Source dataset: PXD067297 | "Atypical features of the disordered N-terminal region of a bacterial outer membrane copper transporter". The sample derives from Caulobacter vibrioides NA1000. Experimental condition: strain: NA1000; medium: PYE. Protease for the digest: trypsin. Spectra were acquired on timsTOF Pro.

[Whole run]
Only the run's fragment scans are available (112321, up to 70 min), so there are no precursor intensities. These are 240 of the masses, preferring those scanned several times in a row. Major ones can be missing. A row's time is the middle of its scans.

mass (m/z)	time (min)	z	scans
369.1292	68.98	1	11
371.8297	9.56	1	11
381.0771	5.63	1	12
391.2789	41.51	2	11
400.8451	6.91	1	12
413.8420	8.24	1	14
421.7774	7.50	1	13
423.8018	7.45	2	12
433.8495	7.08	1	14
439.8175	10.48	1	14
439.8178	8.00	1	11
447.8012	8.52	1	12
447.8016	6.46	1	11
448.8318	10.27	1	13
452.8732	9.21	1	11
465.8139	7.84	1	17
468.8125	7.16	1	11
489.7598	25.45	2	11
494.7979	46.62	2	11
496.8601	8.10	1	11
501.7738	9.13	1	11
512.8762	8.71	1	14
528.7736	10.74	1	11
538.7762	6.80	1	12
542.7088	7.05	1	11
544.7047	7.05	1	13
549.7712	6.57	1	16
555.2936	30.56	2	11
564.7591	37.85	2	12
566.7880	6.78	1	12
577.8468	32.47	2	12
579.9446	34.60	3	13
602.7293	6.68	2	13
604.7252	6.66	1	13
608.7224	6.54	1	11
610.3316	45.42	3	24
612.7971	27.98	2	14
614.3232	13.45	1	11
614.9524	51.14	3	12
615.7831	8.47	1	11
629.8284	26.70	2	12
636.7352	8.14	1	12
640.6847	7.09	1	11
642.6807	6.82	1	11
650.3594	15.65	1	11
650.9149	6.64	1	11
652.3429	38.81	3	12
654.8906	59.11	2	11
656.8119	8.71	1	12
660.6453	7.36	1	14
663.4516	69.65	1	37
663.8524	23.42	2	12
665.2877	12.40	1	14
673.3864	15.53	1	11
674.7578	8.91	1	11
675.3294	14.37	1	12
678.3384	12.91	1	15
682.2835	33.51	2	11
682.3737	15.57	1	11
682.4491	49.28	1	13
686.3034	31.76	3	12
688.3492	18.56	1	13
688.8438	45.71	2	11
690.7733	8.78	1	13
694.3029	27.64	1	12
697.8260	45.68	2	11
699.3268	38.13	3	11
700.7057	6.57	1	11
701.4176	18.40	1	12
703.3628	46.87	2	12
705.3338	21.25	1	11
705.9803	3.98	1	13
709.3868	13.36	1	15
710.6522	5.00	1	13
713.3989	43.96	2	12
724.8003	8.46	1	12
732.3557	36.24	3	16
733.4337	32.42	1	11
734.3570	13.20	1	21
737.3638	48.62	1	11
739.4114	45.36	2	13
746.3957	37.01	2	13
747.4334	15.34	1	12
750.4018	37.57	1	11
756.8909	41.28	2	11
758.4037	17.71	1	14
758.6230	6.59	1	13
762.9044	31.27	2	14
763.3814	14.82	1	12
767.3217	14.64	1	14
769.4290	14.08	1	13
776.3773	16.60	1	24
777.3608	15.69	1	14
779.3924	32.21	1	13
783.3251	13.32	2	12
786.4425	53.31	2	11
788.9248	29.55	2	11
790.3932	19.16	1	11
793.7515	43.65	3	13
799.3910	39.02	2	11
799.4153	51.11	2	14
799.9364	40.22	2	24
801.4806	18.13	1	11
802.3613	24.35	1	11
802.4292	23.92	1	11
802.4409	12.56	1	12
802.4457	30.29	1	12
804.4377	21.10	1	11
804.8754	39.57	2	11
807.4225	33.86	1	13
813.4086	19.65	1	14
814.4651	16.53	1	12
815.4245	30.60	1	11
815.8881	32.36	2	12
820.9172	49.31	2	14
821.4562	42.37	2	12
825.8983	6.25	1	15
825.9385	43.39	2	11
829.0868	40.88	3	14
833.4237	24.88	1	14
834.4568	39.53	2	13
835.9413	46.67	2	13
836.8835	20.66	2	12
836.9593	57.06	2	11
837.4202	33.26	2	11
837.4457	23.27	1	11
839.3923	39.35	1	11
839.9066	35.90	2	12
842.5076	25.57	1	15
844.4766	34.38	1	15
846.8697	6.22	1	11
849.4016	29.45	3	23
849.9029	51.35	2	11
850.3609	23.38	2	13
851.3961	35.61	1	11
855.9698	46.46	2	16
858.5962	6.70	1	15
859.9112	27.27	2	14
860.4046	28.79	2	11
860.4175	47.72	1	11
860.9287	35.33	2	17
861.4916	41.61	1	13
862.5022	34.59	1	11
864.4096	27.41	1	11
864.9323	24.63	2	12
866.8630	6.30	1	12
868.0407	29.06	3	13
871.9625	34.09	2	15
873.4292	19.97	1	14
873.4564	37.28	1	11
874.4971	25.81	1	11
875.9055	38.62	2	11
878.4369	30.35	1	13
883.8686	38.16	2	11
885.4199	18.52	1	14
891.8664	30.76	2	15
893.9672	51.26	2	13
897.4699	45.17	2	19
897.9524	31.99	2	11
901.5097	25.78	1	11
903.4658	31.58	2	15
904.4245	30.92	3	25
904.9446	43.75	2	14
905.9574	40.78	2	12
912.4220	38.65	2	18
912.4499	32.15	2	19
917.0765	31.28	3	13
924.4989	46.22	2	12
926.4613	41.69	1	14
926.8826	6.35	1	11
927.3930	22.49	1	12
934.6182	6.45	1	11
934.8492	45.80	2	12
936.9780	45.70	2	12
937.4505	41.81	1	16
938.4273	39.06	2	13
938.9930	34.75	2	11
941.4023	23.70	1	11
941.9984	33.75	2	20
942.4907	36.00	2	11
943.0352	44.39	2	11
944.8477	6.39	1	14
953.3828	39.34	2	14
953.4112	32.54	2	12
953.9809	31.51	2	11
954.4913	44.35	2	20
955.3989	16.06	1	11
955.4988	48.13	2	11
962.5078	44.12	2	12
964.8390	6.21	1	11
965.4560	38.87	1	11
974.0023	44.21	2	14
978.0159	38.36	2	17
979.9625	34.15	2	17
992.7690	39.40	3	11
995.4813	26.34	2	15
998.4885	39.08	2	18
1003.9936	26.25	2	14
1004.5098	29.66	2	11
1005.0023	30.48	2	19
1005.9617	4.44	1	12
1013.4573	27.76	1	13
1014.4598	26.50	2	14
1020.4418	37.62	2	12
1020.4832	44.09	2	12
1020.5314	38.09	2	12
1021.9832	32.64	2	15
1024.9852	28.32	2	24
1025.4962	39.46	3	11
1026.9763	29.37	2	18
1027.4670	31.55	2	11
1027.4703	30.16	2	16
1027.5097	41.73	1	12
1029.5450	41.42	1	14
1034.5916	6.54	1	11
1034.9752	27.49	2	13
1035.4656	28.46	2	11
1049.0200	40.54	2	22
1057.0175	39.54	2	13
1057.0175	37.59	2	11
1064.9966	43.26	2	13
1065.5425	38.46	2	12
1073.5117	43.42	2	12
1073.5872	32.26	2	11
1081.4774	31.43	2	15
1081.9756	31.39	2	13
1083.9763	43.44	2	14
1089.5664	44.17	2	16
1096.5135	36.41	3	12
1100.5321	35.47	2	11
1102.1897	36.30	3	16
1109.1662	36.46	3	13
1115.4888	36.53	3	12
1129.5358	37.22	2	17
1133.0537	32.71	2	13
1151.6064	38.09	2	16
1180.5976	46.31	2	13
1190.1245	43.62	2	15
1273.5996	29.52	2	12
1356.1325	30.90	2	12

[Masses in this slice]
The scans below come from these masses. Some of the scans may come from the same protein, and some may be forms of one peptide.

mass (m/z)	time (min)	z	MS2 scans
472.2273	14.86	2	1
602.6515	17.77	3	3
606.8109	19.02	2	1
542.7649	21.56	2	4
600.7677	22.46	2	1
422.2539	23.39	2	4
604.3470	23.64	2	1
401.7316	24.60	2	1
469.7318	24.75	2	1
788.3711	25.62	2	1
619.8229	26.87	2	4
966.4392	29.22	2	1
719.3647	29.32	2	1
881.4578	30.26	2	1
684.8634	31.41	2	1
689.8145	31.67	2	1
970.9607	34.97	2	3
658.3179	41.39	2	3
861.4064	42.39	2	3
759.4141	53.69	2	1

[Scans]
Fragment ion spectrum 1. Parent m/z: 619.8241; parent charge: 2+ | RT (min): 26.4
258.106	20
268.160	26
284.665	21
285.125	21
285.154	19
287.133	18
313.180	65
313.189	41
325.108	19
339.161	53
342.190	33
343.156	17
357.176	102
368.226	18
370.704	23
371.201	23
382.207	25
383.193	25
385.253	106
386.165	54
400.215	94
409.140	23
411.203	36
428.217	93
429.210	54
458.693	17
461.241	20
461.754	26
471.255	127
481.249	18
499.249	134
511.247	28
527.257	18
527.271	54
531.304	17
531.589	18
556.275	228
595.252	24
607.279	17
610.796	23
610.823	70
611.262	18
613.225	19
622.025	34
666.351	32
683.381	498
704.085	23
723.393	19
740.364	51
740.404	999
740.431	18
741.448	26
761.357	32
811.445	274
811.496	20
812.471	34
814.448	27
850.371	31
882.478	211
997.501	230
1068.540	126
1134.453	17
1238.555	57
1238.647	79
Annotated peaks:
- 385.25: y3+
- 683.38: y6+
- 342.19: y6++
- 740.40: y7+
- 370.70: y7++
- 811.45: y8+
- 882.48: y9+
- 997.50: y10+
- 1068.54: y11+
- 357.18: b4+
- 428.22: b5+
- 499.25: b6+
- 556.28: b7+
- 740.36: b9+
- 368.23: y3-NH3+
- 666.35: y6-NH3+
- 339.16: b4-H2O+
- 400.22: a5+
- 471.26: a6+
- 610.82: p-H2O++
- 1238.65: p+
- 258.11: internal ADA
Hits: {"GLADAAGPSNPLR": "99%"}

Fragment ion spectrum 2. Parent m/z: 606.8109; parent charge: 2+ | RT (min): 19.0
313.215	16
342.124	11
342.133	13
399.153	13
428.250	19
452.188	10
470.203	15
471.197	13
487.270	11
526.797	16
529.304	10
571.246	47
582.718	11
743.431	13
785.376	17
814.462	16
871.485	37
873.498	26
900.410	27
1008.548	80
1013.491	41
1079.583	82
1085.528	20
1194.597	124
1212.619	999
Annotated peaks:
- 470.20: y5+
- 571.25: y6+
- 785.38: y8+
- 900.41: y9+
- 1013.49: y10+
- 428.25: b4+
- 529.30: b5+
- 743.43: b7+
- 814.46: b8+
- 871.49: b9+
- 1008.55: b10+
- 1079.58: b11+
- 452.19: y5-H2O+
- 1212.62: p+
Hits: {"KAIDTITAGHAD": "99%"}

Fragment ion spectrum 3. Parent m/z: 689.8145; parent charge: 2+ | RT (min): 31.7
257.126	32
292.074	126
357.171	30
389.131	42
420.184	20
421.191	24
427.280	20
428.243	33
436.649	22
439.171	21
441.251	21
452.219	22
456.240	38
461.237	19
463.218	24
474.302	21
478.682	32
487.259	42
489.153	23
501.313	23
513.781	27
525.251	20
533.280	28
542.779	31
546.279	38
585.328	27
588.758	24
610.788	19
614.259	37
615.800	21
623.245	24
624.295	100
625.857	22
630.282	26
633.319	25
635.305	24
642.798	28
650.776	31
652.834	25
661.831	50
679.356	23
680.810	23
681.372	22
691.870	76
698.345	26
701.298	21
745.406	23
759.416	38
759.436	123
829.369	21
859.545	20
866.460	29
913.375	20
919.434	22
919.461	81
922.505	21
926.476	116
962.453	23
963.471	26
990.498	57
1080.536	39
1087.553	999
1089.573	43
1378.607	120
Annotated peaks:
- 474.30: y4+
- 759.44: y7+
- 919.46: y8+
- 990.50: y9+
- 1087.55: y10+
- 624.30: y11++
- 292.07: b2+
- 389.13: b3+
- 680.81: p-H2O++
- 614.26: internal PAC(cam)GDL
Hits: {"MC(cam)PAC(cam)GDLSLVR": "99%"}

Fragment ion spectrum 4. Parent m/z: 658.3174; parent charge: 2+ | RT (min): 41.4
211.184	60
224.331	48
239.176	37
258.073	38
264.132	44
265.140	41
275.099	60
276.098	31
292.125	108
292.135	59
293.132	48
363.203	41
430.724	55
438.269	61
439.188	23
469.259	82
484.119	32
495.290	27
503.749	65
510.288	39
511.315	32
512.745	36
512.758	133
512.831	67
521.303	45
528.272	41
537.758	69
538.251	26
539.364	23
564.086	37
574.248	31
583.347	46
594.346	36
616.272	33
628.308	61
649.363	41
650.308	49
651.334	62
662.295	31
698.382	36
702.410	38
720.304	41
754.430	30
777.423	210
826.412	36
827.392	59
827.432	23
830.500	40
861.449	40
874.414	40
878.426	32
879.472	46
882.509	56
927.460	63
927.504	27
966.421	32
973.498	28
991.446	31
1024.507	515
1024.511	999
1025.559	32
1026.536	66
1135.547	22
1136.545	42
Annotated peaks: no assignments
Hits: none found

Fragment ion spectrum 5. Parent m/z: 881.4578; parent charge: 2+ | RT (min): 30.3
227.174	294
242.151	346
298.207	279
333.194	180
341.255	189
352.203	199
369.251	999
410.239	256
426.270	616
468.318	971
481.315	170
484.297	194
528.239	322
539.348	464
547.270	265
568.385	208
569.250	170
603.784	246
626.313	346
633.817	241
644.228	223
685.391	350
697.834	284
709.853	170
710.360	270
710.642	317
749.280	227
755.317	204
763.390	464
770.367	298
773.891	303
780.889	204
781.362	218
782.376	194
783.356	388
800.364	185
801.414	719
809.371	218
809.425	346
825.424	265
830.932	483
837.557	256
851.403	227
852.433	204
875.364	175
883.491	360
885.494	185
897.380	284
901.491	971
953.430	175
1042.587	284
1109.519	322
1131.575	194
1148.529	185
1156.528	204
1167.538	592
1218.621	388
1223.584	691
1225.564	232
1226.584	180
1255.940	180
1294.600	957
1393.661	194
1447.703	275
Annotated peaks:
- 809.43: y8+
- 1109.52: y11+
- 1223.58: y13+
- 1294.60: y14+
- 1393.66: y15+
- 227.17: b2+
- 298.21: b3+
- 369.25: b4+
- 468.32: b5+
- 539.35: b6+
- 1148.53: y12-H2O+
- 603.78: y13-NH3++
- 1447.70: y16-NH3+
- 341.26: a4+
- 242.15: internal AAV
Hits: {"LLAAVAGGGDQSTQAAFGK": "80%"}

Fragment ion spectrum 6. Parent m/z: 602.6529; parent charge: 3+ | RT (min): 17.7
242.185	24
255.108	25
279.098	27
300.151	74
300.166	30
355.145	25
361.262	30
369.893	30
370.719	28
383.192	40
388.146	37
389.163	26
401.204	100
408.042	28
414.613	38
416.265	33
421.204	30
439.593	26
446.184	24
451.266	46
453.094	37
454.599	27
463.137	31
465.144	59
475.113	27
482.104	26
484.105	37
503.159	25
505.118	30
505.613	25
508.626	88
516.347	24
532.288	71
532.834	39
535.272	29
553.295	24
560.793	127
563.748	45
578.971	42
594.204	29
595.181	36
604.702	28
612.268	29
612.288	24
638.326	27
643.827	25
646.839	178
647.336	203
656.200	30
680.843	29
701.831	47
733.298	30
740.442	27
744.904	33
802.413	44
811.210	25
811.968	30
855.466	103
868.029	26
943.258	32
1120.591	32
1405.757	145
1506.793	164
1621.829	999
Annotated peaks:
- 516.35: y4+
- 740.44: y6+
- 370.72: y6++
- 855.47: y7+
- 532.29: y9++
- 1120.59: y10+
- 560.79: y10++
- 646.84: y12++
- 1405.76: y13+
- 1506.79: y14+
- 1621.83: y15+
- 300.15: b3+
- 401.20: b4+
- 638.33: y12-NH3++
- 744.90: y14-H2O++
- 802.41: y15-H2O++
- 383.19: b4-H2O+
- 242.19: internal LK
- 647.34: y12++ isotope
Hits: {"AIDTITAGHADSHQLKK": "99%"}

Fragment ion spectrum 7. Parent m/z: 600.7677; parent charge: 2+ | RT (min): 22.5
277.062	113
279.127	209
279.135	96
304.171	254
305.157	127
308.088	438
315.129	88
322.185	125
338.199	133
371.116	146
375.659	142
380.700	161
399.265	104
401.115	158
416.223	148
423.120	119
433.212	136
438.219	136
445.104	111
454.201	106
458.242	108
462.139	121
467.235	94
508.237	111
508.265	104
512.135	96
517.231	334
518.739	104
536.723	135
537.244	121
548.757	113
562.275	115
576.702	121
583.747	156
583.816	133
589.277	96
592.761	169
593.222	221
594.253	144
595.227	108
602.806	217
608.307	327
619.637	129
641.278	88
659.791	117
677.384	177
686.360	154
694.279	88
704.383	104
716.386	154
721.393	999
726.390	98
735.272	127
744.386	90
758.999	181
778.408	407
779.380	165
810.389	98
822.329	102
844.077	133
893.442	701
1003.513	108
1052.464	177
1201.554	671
Annotated peaks:
- 308.09: y2+
- 423.12: y3+
- 593.22: y5+
- 694.28: y6+
- 822.33: y8+
- 322.19: b3+
- 608.31: b7+
- 721.39: b8+
- 778.41: b9+
- 893.44: b10+
- 304.17: b3-H2O+
- 380.70: b9-H2O++
- 438.22: b10-H2O++
Hits: {"HALGAGTLGDC(cam)E": "99%"}

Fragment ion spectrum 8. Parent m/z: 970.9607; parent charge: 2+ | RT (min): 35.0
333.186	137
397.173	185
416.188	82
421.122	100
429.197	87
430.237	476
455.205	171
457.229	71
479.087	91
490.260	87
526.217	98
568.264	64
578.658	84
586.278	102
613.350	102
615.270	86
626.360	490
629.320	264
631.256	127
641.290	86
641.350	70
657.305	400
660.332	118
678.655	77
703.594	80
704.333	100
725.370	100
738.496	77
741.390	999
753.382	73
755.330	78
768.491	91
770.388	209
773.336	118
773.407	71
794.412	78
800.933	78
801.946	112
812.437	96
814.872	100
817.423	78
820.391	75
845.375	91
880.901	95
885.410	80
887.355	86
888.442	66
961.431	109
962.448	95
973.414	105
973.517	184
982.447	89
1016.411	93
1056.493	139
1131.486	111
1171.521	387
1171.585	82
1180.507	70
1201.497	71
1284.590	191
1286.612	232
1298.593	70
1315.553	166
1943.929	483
Annotated peaks:
- 333.19: y3+
- 430.24: y4+
- 626.36: y6+
- 741.39: y7+
- 812.44: y8+
- 1056.49: y10+
- 1171.52: y11+
- 1284.59: y12+
- 429.20: b4+
- 657.31: b6+
- 770.39: b7+
- 885.41: b8+
- 1315.55: b12+
- 794.41: y8-H2O+
- 526.22: b5-H2O+
- 982.45: b9-H2O+
- 962.45: p-NH3++
- 457.23: internal DDLL
Hits: {"LAEDDLLDDEADPVPASR": "99%"}

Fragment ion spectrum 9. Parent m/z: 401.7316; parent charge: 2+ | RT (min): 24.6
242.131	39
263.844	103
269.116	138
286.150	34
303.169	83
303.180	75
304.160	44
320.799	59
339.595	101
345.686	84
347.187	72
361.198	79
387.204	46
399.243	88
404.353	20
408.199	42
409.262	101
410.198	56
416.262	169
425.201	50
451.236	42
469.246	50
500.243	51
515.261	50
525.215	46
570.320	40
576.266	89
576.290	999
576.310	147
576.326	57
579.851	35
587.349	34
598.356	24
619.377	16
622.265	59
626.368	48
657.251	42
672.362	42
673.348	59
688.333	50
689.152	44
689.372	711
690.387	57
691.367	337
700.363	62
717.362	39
Annotated peaks:
- 416.26: y4+
- 576.29: y5+
- 689.37: y6+
- 387.20: b3+
- 515.26: b5+
Hits: {"LLC(cam)GARI": "80%"}

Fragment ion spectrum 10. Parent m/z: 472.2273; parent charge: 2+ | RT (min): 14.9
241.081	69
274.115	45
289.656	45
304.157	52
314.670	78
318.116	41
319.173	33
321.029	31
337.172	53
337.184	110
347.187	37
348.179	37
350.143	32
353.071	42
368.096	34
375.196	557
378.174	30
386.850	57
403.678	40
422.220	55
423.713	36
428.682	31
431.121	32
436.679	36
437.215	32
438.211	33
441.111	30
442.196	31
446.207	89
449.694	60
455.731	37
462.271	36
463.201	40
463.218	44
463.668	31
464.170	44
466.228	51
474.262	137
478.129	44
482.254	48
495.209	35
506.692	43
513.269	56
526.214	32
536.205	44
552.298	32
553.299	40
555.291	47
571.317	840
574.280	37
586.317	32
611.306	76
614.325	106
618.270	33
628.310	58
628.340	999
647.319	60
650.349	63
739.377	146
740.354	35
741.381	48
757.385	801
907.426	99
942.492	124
Annotated peaks:
- 304.16: y2+
- 375.20: y3+
- 474.26: y4+
- 571.32: y5+
- 628.34: y6+
- 314.67: y6++
- 757.39: y7+
- 553.30: y5-H2O+
- 611.31: y6-NH3+
- 739.38: y7-H2O+
- 740.35: y7-NH3+
- 463.22: p-H2O++
Hits: {"GEEGPVAER": "99%"}

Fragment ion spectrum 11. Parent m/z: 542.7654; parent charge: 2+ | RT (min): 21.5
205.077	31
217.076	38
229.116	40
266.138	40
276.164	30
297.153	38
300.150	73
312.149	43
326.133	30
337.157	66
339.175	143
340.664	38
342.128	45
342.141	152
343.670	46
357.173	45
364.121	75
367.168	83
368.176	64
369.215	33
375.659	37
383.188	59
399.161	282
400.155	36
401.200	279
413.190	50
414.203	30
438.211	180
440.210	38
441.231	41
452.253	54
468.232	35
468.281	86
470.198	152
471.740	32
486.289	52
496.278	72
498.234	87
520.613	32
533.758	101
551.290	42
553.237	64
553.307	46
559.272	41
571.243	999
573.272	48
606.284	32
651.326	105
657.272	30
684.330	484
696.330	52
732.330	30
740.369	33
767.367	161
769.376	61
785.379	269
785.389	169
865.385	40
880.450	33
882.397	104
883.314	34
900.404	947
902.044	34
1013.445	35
Compared with scan 2, this peptide measures about 128.09 Da lighter. The peaks in common include scan 2's y5+, y6+, y8+ and y9+. Moved by the same mass: scan 2's b10+ to 880.45 (b9+ here).
Annotated peaks:
- 342.14: y3+
- 399.16: y4+
- 470.20: y5+
- 571.24: y6+
- 684.33: y7+
- 785.38: y8+
- 900.40: y9+
- 300.15: b3+
- 401.20: b4+
- 880.45: b9+
- 553.24: y6-H2O+
- 767.37: y8-H2O+
- 882.40: y9-H2O+
- 498.23: y10-H2O++
- 383.19: b4-H2O+
- 496.28: b5-H2O+
- 533.76: p-H2O++
- 229.12: internal ID
Hits: {"AIDTITAGHAD": "99%"}

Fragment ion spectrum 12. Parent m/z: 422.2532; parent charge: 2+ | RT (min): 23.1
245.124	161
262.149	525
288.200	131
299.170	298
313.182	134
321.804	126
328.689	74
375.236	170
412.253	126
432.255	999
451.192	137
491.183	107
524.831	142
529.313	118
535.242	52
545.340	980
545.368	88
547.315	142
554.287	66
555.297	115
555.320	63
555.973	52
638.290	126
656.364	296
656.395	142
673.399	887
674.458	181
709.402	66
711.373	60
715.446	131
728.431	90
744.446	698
Annotated peaks:
- 262.15: y2+
- 375.24: y3+
- 432.26: y4+
- 545.34: y5+
- 673.40: y6+
- 744.45: y7+
- 299.17: b3+
- 412.25: b4+
- 245.12: y2-NH3+
- 656.36: y6-NH3+
- 328.69: y6-NH3++
Hits: {"VAQLGLSR": "99%"}

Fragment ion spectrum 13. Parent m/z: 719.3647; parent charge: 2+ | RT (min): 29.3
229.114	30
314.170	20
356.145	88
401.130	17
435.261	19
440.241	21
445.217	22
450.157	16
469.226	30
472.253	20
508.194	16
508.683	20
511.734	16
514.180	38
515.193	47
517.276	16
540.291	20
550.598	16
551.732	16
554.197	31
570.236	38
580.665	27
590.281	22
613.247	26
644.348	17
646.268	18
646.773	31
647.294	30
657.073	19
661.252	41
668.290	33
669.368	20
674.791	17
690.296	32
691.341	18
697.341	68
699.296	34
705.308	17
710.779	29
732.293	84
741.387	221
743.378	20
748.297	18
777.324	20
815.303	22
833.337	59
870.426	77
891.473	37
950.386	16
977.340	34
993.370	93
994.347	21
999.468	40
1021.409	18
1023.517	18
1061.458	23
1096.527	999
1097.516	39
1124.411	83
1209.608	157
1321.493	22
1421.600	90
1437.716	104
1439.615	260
Annotated peaks:
- 472.25: y4+
- 644.35: y6+
- 741.39: y7+
- 870.43: y8+
- 999.47: y9+
- 1096.53: y10+
- 1209.61: y11+
- 229.11: b2+
- 697.34: b6+
- 1437.72: p+
- 356.15: internal PEE
- 469.23: internal LPEE
Hits: {"LDLPEEPTAEAPR": "99%"}

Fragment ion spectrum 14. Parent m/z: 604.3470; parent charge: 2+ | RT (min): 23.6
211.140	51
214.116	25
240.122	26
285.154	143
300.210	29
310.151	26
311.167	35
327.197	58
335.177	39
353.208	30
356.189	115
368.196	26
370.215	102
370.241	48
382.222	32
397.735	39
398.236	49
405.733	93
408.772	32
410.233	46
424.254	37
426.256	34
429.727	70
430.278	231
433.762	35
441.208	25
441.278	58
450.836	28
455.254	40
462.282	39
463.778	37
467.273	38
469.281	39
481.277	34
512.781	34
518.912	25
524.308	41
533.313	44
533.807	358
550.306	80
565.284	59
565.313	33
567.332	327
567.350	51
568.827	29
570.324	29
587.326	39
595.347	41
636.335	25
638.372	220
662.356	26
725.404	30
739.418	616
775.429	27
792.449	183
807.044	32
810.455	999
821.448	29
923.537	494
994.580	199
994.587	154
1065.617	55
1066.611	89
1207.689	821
Annotated peaks:
- 430.28: y4+
- 567.33: y5+
- 638.37: y6+
- 739.42: y7+
- 370.22: y7++
- 810.46: y8+
- 405.73: y8++
- 923.54: y9+
- 462.28: y9++
- 994.58: y10+
- 1065.62: y11+
- 533.31: y11++
- 568.83: y12++
- 214.12: b3+
- 285.15: b4+
- 398.24: b5+
- 469.28: b6+
- 570.32: b7+
- 550.31: y5-NH3+
- 792.45: y8-H2O+
- 524.31: y11-H2O++
- 370.24: a5+
- 441.28: a6+
- 595.35: p-H2O++
- 1207.69: p+
- 310.15: internal TAH
Hits: {"AAAALATAHALAR": "99%"}

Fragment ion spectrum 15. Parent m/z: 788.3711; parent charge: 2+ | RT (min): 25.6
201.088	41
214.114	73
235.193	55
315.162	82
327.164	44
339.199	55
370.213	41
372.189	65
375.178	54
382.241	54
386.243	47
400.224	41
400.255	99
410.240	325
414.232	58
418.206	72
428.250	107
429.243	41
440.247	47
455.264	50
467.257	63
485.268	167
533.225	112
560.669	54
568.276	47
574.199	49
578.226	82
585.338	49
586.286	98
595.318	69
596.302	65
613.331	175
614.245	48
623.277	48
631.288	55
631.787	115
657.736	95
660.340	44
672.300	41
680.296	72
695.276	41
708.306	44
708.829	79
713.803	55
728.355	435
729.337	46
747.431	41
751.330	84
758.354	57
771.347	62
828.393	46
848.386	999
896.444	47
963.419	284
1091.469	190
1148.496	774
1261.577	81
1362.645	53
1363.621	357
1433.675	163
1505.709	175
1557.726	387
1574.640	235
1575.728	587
Annotated peaks:
- 418.21: y3+
- 533.23: y4+
- 680.30: y5+
- 751.33: y6+
- 848.39: y7+
- 963.42: y8+
- 1091.47: y9+
- 1148.50: y10+
- 1261.58: y11+
- 631.29: y11++
- 1362.65: y12+
- 1433.68: y13+
- 315.16: b4+
- 428.25: b5+
- 485.27: b6+
- 613.33: b7+
- 728.36: b8+
- 896.44: b10+
- 708.83: y13-NH3++
- 410.24: b5-H2O+
- 467.26: b6-H2O+
- 595.32: b7-H2O+
- 596.30: b7-NH3+
- 400.26: a5+
- 585.34: a7+
- 1575.73: p+
Hits: {"AAATLGQDPAFDQDR": "99%"}

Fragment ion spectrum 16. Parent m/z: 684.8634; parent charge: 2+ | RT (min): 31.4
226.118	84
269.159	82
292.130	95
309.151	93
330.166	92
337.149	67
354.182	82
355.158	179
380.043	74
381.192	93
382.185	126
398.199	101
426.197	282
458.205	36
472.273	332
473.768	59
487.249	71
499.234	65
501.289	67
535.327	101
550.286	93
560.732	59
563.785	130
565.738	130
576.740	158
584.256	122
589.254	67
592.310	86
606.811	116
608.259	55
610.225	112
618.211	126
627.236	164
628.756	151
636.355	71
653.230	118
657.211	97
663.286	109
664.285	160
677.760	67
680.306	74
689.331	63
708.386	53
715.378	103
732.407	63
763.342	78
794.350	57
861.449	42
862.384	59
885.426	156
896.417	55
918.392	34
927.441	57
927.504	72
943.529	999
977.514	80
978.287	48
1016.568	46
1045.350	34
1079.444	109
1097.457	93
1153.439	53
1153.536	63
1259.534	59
Annotated peaks:
- 636.36: y6+
- 943.53: y9+
- 472.27: y9++
- 226.12: b3+
- 355.16: b4+
- 426.20: b5+
- 861.45: b10+
- 732.41: y7-NH3+
- 337.15: b4-H2O+
- 715.38: b8-H2O+
- 535.33: internal PPLAGV
Hits: {"GPAEAPPLAGVAYR": "90%"}

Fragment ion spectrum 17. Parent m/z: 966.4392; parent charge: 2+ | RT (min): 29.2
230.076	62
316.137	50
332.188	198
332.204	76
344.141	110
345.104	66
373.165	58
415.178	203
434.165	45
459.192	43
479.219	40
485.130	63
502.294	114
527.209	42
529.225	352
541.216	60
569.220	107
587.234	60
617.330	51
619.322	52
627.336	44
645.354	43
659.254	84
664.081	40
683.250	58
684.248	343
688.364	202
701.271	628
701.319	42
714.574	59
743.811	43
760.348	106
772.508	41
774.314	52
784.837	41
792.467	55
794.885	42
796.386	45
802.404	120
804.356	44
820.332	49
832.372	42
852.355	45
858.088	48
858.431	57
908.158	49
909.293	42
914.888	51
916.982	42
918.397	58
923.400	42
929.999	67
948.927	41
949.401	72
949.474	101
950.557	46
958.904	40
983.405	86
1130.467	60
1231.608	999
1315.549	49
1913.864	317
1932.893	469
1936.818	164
Annotated peaks:
- 332.19: y4+
- 502.29: y6+
- 617.33: y7+
- 688.36: y8+
- 802.40: y9+
- 949.47: y10+
- 1231.61: y13+
- 794.89: y17++
- 344.14: b3+
- 415.18: b4+
- 529.23: b5+
- 701.27: b7+
- 983.41: b10+
- 1130.47: b11+
- 1315.55: b13+
- 569.22: b6-NH3+
- 683.25: b7-H2O+
- 684.25: b7-NH3+
Hits: {"DDLANGDPGQFNADGLGAGK": "99%"}

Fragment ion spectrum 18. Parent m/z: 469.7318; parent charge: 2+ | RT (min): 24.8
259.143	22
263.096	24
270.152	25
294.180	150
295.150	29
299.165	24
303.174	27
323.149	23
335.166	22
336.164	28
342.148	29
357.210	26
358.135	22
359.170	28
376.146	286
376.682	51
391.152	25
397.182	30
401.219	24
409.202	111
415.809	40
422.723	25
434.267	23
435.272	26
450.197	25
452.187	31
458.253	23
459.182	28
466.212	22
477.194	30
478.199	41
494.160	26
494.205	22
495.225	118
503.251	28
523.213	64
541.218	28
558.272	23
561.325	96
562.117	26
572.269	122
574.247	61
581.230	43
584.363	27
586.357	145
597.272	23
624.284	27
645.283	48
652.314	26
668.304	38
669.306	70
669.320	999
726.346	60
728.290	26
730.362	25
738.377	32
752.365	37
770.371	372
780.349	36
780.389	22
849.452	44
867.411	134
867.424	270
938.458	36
Annotated peaks:
- 294.18: y2+
- 409.20: y3+
- 572.27: y4+
- 669.32: y5+
- 335.17: y5++
- 770.37: y6+
- 867.42: y7+
- 645.28: b6+
- 752.37: y6-H2O+
- 376.68: y6-H2O++
- 938.46: p+
- 376.15: internal PYD
- 477.19: internal TPYD
- 523.21: internal PYDF
- 574.25: internal PTPYD
Hits: {"APTPYDFK": "99%"}

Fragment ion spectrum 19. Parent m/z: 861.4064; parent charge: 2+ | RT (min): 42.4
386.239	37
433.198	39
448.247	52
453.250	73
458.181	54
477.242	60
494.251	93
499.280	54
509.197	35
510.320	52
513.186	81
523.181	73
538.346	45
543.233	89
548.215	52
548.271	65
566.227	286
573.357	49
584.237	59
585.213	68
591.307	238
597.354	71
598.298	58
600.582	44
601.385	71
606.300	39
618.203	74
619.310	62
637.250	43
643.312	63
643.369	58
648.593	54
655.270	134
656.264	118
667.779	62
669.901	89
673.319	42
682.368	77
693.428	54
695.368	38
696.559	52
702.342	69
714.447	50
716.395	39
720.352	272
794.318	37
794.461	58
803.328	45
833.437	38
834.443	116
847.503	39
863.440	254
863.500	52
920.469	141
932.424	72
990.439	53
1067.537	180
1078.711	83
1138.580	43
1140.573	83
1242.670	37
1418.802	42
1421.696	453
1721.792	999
Annotated peaks:
- 494.25: y4+
- 591.31: y5+
- 720.35: y6+
- 833.44: y7+
- 920.47: y8+
- 1067.54: y9+
- 1138.58: y10+
- 1421.70: y13+
- 513.19: b6+
- 584.24: b7+
- 655.27: b8+
- 477.24: y4-NH3+
- 702.34: y6-H2O+
- 566.23: b7-H2O+
- 637.25: b8-H2O+
- 1721.79: p+
Hits: {"ADGGPDAAFSLEPAEFK": "99%"}

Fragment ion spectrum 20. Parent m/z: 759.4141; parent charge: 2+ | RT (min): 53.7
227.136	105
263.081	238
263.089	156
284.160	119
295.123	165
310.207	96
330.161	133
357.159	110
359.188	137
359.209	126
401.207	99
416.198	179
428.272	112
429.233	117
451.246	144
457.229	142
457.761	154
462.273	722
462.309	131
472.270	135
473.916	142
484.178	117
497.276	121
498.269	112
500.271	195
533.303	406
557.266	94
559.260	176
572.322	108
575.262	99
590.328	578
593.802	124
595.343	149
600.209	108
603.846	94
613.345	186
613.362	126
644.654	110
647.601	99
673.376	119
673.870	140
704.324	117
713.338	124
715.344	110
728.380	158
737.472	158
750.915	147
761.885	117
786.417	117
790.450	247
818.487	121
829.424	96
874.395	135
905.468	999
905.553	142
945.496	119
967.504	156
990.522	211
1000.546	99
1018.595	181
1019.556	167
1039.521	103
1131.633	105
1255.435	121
Annotated peaks:
- 462.27: y4+
- 533.30: y5+
- 590.33: y6+
- 790.45: y8+
- 905.47: y9+
- 1131.63: y11+
- 673.38: y13++
- 500.27: b5+
- 613.36: b6+
- 728.38: b7+
- 1000.55: y10-H2O+
- 595.34: b6-H2O+
- 967.50: b10-H2O+
- 750.92: p-NH3++
- 429.23: internal LLDS
- 457.23: internal DLLD
Hits: {"TAVDLLDSLGAPAFK": "99%"}

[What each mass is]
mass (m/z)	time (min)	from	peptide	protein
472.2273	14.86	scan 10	GEEGPVAER	cydB
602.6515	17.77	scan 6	AIDTITAGHADSHQLKK	Amino acid transporter (A0A0H3C3Q5)
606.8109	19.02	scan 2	KAIDTITAGHAD	Amino acid transporter (A0A0H3C3Q5)
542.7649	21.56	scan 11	AIDTITAGHAD	Amino acid transporter (A0A0H3C3Q5)
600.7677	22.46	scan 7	HALGAGTLGDC(cam)E	Vitamin B12-dependent ribonucleotide reductase (A0A0H3C970)
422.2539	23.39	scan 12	VAQLGLSR	Vitamin B12-dependent ribonucleotide reductase (A0A0H3C970)
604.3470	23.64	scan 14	AAAALATAHALAR	Vitamin B12-dependent ribonucleotide reductase (A0A0H3C970)
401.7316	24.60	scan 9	LLC(cam)GARI (uncertain)	Xanthine and CO dehydrogenases maturation factor, XdhC/CoxF family (A0A0H3CE19), if the peptide is right
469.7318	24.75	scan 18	APTPYDFK	Vitamin B12-dependent ribonucleotide reductase (A0A0H3C970)
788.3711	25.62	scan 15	AAATLGQDPAFDQDR	Vitamin B12-dependent ribonucleotide reductase (A0A0H3C970)
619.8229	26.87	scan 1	GLADAAGPSNPLR	cydB
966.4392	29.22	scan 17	DDLANGDPGQFNADGLGAGK	Vitamin B12-dependent ribonucleotide reductase (A0A0H3C970)
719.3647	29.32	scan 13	LDLPEEPTAEAPR	Vitamin B12-dependent ribonucleotide reductase (A0A0H3C970)
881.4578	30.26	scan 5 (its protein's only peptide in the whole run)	LLAAVAGGGDQSTQAAFGK (uncertain)	Pyruvate dehydrogenase E1 component (A0A0H3C7Q0), if the peptide is right (rests on one peptide)
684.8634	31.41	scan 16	GPAEAPPLAGVAYR	Xanthine and CO dehydrogenases maturation factor, XdhC/CoxF family (A0A0H3CE19)
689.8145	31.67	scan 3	MC(cam)PAC(cam)GDLSLVR	Vitamin B12-dependent ribonucleotide reductase (A0A0H3C970)
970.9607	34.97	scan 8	LAEDDLLDDEADPVPASR	Vitamin B12-dependent ribonucleotide reductase (A0A0H3C970)
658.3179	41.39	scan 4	unknown	-
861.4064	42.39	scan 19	ADGGPDAAFSLEPAEFK	NeuB-family N-acetylneuraminate synthase (A0A0H3CBW2)
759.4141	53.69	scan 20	TAVDLLDSLGAPAFK	NeuB-family N-acetylneuraminate synthase (A0A0H3CBW2)

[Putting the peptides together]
- Scans 1 and 10: 2 peptides of Cytochrome bd-type quinol oxidase, subunit 2 cydB (cydB, A0A0H3C6L1). These scans cover residues 195-203 and 237-249 of its 383 residues.
- Scans 2, 6 and 11: 3 peptides of Amino acid transporter (CCNA_00435, A0A0H3C3Q5). These scans cover residues 15-32 of its 483 residues.
- Scans 3, 7, 8, 12, 13, 14, 15, 17 and 18: 9 peptides of Vitamin B12-dependent ribonucleotide reductase (CCNA_01966, A0A0H3C970). These scans cover residues 66-73, 346-360, 385-397, 558-569, 640-660, 798-817, 819-836 and 873-884 of its 907 residues.
- Scans 19 and 20: 2 peptides of NeuB-family N-acetylneuraminate synthase (CCNA_02961, A0A0H3CBW2). These scans cover residues 124-138 and 251-267 of its 356 residues.